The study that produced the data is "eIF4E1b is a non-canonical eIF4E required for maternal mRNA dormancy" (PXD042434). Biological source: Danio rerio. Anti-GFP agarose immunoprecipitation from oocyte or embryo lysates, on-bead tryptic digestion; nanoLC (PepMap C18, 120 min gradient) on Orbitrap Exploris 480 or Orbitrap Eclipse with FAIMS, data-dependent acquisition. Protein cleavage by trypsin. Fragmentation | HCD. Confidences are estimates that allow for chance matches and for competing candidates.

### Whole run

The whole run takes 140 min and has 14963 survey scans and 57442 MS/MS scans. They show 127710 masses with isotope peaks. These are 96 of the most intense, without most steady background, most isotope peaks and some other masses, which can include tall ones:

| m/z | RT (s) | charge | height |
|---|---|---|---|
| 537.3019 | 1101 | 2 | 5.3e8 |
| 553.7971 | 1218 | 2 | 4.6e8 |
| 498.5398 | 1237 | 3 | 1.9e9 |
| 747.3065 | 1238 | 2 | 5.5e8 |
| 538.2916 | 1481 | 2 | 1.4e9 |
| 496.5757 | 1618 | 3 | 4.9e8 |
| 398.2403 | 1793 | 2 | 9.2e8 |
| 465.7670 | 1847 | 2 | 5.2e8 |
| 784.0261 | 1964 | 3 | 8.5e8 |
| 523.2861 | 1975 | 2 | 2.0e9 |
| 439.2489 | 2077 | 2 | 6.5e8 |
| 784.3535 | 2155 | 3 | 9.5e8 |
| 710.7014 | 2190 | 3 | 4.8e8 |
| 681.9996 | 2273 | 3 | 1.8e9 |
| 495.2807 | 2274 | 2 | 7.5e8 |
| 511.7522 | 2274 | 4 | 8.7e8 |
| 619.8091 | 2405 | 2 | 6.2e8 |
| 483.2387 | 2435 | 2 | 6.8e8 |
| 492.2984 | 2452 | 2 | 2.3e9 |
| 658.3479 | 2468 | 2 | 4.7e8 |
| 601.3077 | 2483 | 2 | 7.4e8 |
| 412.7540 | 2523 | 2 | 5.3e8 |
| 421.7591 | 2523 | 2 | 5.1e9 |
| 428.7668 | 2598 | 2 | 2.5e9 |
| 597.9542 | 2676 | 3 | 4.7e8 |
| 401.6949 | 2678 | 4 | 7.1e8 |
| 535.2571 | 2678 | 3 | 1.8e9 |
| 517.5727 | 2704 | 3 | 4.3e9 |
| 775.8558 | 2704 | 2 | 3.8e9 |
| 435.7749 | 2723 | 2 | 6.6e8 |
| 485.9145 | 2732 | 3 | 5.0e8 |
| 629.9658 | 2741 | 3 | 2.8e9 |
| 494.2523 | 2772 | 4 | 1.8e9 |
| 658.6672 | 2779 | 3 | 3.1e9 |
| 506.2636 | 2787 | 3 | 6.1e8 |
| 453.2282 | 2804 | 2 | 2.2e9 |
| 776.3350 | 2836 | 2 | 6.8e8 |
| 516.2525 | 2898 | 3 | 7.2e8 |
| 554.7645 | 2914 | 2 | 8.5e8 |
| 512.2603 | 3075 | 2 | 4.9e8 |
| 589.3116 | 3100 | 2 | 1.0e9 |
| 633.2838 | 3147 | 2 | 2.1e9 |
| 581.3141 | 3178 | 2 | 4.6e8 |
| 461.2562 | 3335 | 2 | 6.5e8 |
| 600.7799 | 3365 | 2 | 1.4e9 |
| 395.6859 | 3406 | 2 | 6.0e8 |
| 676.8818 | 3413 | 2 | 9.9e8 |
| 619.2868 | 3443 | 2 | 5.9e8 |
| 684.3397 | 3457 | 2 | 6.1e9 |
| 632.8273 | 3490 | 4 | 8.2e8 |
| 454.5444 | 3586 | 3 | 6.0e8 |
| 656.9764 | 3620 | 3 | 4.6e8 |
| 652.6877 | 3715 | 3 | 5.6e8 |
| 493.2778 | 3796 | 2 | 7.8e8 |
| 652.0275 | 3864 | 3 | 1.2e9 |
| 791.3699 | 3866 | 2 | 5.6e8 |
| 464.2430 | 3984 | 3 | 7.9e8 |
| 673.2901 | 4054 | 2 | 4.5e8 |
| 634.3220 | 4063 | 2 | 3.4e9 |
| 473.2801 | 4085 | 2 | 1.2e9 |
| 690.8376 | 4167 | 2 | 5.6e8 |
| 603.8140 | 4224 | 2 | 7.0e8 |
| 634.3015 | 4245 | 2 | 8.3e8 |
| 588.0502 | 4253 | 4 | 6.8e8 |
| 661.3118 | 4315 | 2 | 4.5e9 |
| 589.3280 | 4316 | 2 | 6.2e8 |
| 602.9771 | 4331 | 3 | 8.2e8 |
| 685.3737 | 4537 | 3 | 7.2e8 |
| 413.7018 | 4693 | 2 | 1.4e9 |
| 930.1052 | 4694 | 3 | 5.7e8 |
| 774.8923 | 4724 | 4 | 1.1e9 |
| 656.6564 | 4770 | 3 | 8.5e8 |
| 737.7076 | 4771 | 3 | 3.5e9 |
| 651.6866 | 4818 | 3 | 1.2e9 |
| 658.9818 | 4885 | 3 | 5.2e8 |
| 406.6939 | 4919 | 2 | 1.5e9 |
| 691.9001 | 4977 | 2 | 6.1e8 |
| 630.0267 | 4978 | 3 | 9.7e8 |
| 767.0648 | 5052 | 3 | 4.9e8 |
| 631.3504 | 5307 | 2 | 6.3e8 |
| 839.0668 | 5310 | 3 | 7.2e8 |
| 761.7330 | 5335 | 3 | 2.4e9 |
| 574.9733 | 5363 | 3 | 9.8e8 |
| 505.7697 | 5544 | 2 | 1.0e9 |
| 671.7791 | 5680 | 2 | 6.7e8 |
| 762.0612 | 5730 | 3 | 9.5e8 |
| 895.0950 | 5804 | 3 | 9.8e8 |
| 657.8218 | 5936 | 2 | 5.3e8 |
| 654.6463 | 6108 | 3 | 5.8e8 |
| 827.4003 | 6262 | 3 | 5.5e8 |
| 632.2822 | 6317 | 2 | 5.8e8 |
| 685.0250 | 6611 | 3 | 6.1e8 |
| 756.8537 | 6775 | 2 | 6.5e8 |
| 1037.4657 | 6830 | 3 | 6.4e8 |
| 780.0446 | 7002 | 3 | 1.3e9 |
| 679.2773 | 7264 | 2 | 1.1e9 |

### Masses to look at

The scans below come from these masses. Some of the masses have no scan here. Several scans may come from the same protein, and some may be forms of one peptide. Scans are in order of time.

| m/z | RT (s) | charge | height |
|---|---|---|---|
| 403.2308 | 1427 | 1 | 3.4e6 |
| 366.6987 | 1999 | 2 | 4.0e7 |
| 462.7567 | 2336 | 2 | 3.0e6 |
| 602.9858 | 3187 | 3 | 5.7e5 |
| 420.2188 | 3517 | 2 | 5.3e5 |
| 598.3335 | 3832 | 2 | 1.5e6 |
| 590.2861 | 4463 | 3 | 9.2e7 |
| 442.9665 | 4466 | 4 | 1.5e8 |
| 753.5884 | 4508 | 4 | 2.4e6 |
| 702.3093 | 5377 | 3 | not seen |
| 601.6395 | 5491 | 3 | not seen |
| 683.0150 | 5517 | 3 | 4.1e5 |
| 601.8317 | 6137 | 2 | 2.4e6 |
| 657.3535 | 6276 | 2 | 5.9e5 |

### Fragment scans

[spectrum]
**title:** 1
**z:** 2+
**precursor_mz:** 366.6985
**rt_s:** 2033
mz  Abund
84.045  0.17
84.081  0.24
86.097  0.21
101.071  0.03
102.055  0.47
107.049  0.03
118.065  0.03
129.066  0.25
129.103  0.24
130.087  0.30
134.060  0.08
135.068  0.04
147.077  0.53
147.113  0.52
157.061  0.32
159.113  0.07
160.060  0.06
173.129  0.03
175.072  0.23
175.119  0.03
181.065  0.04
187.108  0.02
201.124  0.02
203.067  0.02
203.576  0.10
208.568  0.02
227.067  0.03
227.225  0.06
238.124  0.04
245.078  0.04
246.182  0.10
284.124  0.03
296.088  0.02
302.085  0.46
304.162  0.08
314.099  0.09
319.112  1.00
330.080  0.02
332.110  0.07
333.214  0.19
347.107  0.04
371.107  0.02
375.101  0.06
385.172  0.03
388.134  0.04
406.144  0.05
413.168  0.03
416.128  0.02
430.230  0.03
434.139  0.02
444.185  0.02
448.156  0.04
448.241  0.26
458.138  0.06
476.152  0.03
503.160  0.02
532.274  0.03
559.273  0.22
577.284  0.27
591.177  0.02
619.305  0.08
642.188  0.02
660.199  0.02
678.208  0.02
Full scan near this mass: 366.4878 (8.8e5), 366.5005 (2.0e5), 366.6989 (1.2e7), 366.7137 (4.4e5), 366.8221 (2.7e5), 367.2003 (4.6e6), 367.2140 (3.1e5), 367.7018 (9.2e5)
Peak identities: -
Ranking: none found

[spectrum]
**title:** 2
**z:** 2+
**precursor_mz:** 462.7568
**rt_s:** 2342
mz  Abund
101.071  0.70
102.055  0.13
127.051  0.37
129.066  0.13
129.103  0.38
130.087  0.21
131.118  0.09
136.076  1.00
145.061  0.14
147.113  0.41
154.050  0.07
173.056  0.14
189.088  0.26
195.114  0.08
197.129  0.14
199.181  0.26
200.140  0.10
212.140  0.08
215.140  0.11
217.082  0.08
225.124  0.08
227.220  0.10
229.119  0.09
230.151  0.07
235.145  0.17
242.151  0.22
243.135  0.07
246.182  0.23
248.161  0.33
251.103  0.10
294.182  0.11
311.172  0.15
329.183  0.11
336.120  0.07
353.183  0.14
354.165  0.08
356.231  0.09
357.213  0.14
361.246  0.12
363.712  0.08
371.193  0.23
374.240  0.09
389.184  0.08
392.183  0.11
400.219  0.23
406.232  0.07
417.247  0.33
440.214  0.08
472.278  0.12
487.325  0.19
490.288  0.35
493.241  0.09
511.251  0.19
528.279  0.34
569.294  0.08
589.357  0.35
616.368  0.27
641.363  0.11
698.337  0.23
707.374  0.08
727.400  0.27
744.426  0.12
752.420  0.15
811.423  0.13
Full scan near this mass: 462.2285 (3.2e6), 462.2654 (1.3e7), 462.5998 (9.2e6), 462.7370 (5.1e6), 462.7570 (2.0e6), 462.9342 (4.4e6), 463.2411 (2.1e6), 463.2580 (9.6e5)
Peak identities: -
Ranking: none found
Some peaks fit a peptide that may have been co-isolated: KAEAQLQELQVK, 3+, precursor 462.27. Ions: y1 147.11, b2 200.14, y2 246.18, b3 329.18, y3 374.24, b4 400.22, y4 487.33, b5 528.28, y5 616.37, b6 641.36, y6 744.43

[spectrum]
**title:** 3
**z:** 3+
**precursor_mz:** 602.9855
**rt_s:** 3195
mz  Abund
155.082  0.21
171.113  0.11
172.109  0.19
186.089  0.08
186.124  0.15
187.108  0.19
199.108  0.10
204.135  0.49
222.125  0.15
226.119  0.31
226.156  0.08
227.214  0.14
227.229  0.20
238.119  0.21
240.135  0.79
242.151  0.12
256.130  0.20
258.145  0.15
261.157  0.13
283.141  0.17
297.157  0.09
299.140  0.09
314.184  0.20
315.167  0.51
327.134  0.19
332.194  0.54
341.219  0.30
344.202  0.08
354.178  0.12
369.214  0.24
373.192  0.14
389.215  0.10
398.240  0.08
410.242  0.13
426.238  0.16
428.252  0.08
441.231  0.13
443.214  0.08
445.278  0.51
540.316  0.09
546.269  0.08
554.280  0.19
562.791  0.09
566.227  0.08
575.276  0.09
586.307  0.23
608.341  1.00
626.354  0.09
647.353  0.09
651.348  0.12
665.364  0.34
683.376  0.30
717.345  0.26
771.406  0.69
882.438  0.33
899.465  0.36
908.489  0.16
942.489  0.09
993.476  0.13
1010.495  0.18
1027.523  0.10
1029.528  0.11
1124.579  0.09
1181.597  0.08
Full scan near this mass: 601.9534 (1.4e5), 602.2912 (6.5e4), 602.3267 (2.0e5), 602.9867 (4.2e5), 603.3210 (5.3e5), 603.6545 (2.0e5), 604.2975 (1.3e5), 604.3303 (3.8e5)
Peak identities:
GP internal	155.08
GL internal	171.11
QG internal	186.09
y2-H2O	186.12
y2-NH3	187.11
PT internal	199.11
y2	204.14
PQ internal	226.12
KP internal	226.16
PTG-H2O internal	238.12
b2-H2O	240.14
LQ internal	242.15
PTG internal	256.13
b2	258.15
GPQ internal	283.14
YY-CO internal	299.14
y3-H2O	314.18
y3-NH3	315.17
YY internal	327.13
y3	332.19
PQQ internal	354.18
PTGL internal	369.21
PTGLG internal	426.24
y4-NH3	428.25
y4	445.28
y9-NH3++	554.28
y9++	562.79
y5	608.34
b6	626.35
b7-H2O	665.36
b7	683.38
y6	771.41
y7-NH3	882.44
y7	899.47
b9	908.49
y8-NH3	1010.50
y8	1027.52
y9	1124.58
y10	1181.60
Ranking:
- EKPTGLGPQQYYLQGK: very strong

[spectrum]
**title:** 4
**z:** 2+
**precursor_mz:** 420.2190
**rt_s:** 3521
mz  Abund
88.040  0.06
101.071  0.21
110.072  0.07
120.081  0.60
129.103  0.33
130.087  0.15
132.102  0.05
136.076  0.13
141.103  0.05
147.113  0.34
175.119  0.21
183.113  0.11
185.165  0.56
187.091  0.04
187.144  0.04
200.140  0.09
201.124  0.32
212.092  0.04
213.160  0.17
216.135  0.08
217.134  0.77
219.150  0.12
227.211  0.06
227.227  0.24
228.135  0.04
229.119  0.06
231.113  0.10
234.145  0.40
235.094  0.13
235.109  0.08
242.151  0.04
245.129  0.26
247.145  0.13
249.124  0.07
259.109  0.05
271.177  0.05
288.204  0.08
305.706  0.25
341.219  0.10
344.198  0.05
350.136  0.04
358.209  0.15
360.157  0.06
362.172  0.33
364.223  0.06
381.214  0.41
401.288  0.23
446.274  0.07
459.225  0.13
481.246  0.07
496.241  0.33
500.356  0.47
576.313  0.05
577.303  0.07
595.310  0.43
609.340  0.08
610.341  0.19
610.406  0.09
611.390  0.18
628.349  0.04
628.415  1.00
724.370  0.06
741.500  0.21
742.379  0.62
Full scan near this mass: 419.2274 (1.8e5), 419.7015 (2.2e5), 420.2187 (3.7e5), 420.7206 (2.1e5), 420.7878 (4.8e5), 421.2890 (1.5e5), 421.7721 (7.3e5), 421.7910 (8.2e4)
Peak identities:
Imm-D	88.04
Imm-F	120.08
y1-H2O	129.10
y1-NH3	130.09
y1	147.11
y2-H2O	216.14
a2	217.13
y2	234.15
b2	245.13
b3	344.20
DFS internal	350.14
FVD internal	362.17
y3	381.21
b4	459.23
y4	496.24
y5-H2O	577.30
y5	595.31
y6-H2O	724.37
y6	742.38
Ranking:
- PFVDFSK: very strong

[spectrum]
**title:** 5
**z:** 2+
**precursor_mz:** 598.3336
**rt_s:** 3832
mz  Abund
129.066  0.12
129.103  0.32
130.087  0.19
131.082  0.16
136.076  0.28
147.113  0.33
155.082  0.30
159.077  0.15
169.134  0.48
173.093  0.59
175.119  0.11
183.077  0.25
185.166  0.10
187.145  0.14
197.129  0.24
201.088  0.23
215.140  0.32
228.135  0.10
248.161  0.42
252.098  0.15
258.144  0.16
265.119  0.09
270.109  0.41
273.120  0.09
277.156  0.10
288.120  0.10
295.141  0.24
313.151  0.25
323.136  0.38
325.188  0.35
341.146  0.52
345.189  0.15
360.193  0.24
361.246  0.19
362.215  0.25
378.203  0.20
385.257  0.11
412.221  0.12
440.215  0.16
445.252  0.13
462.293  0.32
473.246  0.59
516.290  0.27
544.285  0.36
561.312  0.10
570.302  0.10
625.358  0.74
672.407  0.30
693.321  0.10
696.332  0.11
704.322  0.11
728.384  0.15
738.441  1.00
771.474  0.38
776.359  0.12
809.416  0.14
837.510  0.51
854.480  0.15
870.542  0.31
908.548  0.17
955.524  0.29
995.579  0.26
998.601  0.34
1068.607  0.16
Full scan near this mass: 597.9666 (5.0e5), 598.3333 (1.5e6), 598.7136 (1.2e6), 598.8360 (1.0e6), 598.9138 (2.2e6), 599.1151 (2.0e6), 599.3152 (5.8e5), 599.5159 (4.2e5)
Peak identities:
y1-H2O	129.10
y1-NH3	130.09
AS-CO internal	131.08
Imm-Y	136.08
y1	147.11
AS internal	159.08
a2	173.09
b2-H2O	183.08
TI-CO internal	187.15
TI-H2O internal	197.13
b2	201.09
TI internal	215.14
y2	248.16
SAV internal	258.14
YT internal	265.12
b3-H2O	270.11
LY internal	277.16
b3	288.12
b4-H2O	341.15
LYT-H2O internal	360.19
y3	361.25
LYT internal	378.20
b5-H2O	440.22
y4	462.29
y5	625.36
y6	738.44
y7	837.51
y8	908.55
y9	995.58
Ranking:
- EASAVLYTITK: very strong
Probably mixed in: RTSQAQSGQAPSHELETIITTQHEVLK, 5+, precursor 598.71. Ions: b3 345.19, b4 473.25, b5 544.29, y7 854.48, y8 955.52, y9 1068.61

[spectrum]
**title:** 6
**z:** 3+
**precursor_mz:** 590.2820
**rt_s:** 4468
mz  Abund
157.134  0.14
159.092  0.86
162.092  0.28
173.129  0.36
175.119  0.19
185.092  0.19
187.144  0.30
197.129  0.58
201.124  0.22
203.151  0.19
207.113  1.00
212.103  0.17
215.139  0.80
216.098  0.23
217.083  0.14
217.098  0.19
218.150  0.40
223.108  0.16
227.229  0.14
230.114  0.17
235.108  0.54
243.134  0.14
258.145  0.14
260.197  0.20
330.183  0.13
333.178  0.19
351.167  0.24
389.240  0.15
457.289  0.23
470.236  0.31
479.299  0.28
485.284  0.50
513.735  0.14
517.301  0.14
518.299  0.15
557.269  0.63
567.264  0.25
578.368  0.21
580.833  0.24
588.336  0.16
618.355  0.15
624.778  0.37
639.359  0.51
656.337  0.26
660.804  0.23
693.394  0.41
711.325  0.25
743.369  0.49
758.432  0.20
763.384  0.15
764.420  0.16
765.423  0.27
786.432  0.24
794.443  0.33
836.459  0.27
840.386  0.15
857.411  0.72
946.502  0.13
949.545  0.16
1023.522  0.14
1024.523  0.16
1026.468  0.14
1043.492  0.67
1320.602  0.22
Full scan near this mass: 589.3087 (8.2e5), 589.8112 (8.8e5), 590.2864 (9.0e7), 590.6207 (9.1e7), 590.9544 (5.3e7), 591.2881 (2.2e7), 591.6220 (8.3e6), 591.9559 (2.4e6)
Peak identities:
Imm-W	159.09
LT-CO internal	187.14
LT-H2O internal	197.13
y2-NH3	201.12
a2	207.11
LT internal	215.14
TGG internal	216.10
b2-H2O	217.10
y2	218.15
b2	235.11
b3-H2O	330.18
y3	333.18
y4	470.24
y9-NH3++	513.74
y5	557.27
y6	656.34
y12++	660.80
y13++	711.33
y7	743.37
y8-NH3	840.39
y8	857.41
b9	1026.47
y9	1043.49
y12	1320.60
Ranking:
- FSLTGGYWNSVSHDAK: very strong

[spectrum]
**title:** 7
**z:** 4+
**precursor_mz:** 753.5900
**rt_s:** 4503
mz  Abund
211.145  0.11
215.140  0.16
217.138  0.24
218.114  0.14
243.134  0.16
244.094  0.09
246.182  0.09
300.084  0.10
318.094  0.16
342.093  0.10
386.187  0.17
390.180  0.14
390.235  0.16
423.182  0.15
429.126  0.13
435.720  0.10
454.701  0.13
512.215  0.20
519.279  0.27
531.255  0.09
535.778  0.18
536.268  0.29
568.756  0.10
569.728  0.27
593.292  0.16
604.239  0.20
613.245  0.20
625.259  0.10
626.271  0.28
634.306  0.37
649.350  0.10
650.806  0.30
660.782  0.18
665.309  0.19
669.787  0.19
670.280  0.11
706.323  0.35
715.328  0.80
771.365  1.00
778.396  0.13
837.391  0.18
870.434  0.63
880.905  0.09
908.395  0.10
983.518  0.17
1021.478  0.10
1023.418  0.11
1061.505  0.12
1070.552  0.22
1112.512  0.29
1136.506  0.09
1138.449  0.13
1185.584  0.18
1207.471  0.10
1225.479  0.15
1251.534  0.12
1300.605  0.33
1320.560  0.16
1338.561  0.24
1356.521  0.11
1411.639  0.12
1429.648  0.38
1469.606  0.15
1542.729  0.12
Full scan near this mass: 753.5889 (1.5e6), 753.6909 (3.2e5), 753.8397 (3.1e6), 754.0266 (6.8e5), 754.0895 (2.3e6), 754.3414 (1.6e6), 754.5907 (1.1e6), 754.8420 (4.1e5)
Peak identities:
b2	211.15
LE-CO internal	215.14
LE internal	243.13
EN internal	244.09
y2	246.18
DDS-H2O internal	300.08
DDS internal	318.09
y7++	386.19
y4	390.24
PMGH internal	423.18
y8++	435.72
y5	519.28
y10++	535.78
b5	536.27
b10++	568.76
y11++	593.29
b11++	626.27
y6	634.31
b6	649.35
y12++	650.81
b12-H2O++	660.78
PMGHLE internal	665.31
b12++	669.79
y13-H2O++	706.32
y13++	715.33
y7	771.37
b7	778.40
y15++	837.39
y8	870.43
y16++	880.91
y9	983.52
b9	1021.48
y10	1070.55
b10	1136.51
y11	1185.58
b11	1251.53
y12	1300.61
b12-H2O	1320.56
b12	1338.56
y13-H2O	1411.64
y13	1429.65
b13	1469.61
y14	1542.73
Ranking:
- LPMGHLENEDDSMIEDDSLVHDEGSVK: very strong

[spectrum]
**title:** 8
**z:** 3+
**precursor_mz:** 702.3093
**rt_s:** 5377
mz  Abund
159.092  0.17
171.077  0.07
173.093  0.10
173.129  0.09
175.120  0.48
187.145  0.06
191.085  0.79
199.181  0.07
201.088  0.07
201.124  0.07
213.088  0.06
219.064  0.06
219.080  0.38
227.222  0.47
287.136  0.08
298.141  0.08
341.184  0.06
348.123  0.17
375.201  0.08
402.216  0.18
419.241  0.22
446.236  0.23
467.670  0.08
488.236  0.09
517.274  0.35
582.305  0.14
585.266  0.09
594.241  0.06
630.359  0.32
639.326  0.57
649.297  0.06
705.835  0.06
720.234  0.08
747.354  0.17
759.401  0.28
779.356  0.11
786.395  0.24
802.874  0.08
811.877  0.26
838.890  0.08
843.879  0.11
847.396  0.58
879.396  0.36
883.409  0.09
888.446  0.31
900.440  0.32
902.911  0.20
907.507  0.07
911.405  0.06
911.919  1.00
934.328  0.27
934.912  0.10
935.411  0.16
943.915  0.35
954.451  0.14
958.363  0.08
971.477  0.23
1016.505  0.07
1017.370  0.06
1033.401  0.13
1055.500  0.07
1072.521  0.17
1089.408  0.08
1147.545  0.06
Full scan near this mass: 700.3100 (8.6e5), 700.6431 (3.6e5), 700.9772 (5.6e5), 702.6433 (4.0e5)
Peak identities:
y1	175.12
a2	219.06
TAN internal	287.14
PDK internal	341.18
y3-NH3	402.22
y3	419.24
b8++	467.67
y4	582.31
b11-H2O++	594.24
y5	639.33
b6	720.23
y6	786.40
y7-NH3	883.41
y7	900.44
b8	934.33
y8-NH3	954.45
y8	971.48
b9	1033.40
y9-NH3	1055.50
y9	1072.52
Ranking:
- C[+45.9877]PDKDDVDVTANFGYPFR: strong

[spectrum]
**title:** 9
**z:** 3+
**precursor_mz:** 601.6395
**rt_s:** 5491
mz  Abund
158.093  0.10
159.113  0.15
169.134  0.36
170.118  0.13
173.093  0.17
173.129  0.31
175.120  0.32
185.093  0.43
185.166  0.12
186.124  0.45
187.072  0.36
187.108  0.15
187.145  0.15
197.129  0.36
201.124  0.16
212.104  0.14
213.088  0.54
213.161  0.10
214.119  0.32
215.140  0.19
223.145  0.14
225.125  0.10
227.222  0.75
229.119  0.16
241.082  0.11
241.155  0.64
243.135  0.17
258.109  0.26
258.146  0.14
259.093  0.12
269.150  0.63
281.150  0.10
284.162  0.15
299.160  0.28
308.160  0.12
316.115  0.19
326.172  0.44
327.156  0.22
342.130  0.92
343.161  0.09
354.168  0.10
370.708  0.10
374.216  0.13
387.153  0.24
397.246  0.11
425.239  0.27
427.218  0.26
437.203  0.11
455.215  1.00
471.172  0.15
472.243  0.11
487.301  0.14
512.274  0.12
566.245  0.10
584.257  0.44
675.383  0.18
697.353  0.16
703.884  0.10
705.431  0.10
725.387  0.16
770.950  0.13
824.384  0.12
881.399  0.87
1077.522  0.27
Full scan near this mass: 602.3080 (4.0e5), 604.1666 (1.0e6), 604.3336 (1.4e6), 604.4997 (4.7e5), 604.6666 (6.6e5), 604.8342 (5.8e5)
Peak identities:
y1-NH3	158.09
y1	175.12
a2	186.12
b2	214.12
y3	374.22
y4	487.30
y6	675.38
b7	725.39
y7	824.38
y8	881.40
y10	1077.52
Ranking:
- NVSPVLDPVGC[+45.9877]STLAQR as its M+1 isotope: strong

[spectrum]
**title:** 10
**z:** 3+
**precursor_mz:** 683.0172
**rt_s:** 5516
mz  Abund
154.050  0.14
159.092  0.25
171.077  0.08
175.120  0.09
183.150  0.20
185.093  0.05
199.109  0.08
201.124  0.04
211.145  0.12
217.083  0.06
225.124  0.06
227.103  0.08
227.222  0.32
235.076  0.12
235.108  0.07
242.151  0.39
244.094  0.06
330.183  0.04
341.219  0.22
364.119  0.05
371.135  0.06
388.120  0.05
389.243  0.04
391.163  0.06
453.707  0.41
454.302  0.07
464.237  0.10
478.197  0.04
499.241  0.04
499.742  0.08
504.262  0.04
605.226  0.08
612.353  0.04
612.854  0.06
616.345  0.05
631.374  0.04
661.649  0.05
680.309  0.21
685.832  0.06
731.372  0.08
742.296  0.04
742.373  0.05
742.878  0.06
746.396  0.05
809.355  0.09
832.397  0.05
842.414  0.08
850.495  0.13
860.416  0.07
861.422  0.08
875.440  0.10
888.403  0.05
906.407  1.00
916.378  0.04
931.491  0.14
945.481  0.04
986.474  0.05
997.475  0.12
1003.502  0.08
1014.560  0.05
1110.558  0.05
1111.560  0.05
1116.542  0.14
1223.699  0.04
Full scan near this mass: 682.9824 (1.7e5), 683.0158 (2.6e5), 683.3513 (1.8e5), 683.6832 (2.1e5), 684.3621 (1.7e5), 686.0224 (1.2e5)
Peak identities:
PL-CO internal	183.15
PE-CO internal	199.11
LS internal	201.12
PL internal	211.15
ES internal	217.08
b2-NH3	225.12
PE internal	227.10
SF internal	235.11
b2	242.15
AGD internal	244.09
b3	341.22
FAGD internal	391.16
y8++	453.71
b4	454.30
y4	464.24
y6	680.31
y7	809.36
y8-H2O	888.40
y8	906.41
b9	931.49
y10	1116.54
Ranking:
- LQVLSFAGDPLPESESTEK: strong
Probably mixed in: EM[+15.9949]EAQISELQEDLELEK, 3+, precursor 683.99. Ions: y3 389.24, b5 605.23, y6 746.40, y7 875.44, y8 1003.50

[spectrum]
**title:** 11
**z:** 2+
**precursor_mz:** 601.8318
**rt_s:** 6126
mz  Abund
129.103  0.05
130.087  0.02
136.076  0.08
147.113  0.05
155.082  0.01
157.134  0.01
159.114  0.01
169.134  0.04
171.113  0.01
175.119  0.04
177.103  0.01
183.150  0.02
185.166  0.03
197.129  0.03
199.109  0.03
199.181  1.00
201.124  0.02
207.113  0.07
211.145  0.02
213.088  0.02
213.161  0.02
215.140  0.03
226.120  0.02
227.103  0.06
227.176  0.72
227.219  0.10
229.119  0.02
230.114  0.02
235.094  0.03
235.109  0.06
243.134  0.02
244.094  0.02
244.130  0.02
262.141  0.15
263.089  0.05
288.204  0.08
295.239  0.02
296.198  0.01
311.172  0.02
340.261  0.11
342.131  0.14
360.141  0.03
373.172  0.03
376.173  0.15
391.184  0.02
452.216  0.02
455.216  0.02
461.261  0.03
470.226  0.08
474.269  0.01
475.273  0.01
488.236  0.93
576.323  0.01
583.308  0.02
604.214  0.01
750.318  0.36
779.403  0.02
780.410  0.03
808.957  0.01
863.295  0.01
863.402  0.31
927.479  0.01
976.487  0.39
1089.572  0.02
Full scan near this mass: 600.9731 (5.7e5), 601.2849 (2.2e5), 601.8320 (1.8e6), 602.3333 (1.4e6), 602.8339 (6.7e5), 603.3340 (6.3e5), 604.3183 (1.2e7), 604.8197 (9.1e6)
Peak identities:
y1-H2O	129.10
y1-NH3	130.09
y1	147.11
LP-CO internal	183.15
PE-CO internal	199.11
a2	199.18
LP internal	211.15
PE internal	227.10
b2	227.18
LC[+45.9877]-CO internal	235.09
y2-H2O	244.13
y2	262.14
LC[+45.9877] internal	263.09
b3	340.26
PED internal	342.13
C[+45.9877]LP internal	360.14
y3-H2O	373.17
ILC[+45.9877] internal	376.17
y3	391.18
LPED internal	455.22
y4-H2O	470.23
y4	488.24
y5-H2O	583.31
y6	750.32
y7	863.40
y8	976.49
y9	1089.57
Ranking:
- LIILC[+45.9877]LPEDK: strong

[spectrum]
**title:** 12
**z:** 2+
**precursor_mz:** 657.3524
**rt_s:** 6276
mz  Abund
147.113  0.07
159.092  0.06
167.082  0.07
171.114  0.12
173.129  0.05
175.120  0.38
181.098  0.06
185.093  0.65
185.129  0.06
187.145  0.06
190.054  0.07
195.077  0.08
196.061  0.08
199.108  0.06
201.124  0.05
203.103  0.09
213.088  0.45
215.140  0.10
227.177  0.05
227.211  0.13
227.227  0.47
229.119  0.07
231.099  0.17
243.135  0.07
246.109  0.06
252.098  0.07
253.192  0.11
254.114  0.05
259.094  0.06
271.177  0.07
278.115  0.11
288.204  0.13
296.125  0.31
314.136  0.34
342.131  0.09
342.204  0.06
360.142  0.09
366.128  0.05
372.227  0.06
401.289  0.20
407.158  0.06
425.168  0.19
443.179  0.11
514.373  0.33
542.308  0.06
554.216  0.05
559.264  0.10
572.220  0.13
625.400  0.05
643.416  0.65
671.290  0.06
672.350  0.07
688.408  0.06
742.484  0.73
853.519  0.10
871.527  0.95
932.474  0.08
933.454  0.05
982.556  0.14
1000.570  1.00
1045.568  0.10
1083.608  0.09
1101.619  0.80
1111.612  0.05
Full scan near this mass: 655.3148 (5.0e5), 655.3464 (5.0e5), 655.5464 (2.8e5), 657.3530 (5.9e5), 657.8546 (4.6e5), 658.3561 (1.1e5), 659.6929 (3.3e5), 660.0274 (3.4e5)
Peak identities:
PT-CO internal	171.11
y1	175.12
PT-H2O internal	181.10
a2	185.09
b2-H2O	195.08
PT internal	199.11
EV-CO internal	201.12
TE-CO internal	203.10
b2	213.09
EI-CO internal	215.14
IL internal	227.18
EV internal	229.12
TE internal	231.10
EI internal	243.14
EE internal	259.09
y2-NH3	271.18
y2	288.20
b3-H2O	296.13
b3	314.14
TEE-H2O internal	342.13
VEI internal	342.20
TEE internal	360.14
y3	401.29
b4-H2O	425.17
b4	443.18
y4	514.37
y9-H2O++	542.31
b5-H2O	554.22
b5	572.22
y5-H2O	625.40
y5	643.42
b6	671.29
y6	742.48
y7-H2O	853.52
y7	871.53
y8-H2O	982.56
y8	1000.57
y9-H2O	1083.61
y9	1101.62
Ranking:
- DPTEEVEILLR: very strong

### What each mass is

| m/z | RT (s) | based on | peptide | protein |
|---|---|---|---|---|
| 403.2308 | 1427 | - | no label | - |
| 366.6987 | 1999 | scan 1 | no label | - |
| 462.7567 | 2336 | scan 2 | no label | - |
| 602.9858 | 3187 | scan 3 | EKPTGLGPQQYYLQGK | aoc2 |
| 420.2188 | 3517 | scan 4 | PFVDFSK | aoc2 |
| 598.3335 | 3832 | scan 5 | EASAVLYTITK | rps6ka3a |
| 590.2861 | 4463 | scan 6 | FSLTGGYWNSVSHDAK | rps6ka3a |
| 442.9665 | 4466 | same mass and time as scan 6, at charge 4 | FSLTGGYWNSVSHDAK | rps6ka3a |
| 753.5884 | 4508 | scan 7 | LPMGHLENEDDSMIEDDSLVHDEGSVK | rps6ka3a |
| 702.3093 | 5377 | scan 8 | C[+45.9877]PDKDDVDVTANFGYPFR | sypl2a |
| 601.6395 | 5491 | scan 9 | NVSPVLDPVGC[+45.9877]STLAQR as its M+1 isotope | rps6ka3a |
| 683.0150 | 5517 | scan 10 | LQVLSFAGDPLPESESTEK | aoc2 |
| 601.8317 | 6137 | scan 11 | LIILC[+45.9877]LPEDK | sypl2a |
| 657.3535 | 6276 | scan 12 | DPTEEVEILLR | rps6ka3a |

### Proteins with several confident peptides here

- Scans 3, 4 and 10: 3 peptides of Amine oxidase (aoc2, A0A8M1N4I9). These scans cover residues 294-309, 593-611 and 644-650 of its 754 residues.
- Scans 5, 6, 7, 9 and 12: 5 peptides of Ribosomal protein S6 kinase (rps6ka3a, A0A0R4ID09). These scans cover residues 13-39, 452-462, 508-518, 631-646 and 706-722 of its 733 residues.
- Scans 8 and 11: 2 peptides of Synaptophysin-like 2a (sypl2a, F1Q7F9). These scans cover residues 53-70 and 170-179 of its 235 residues.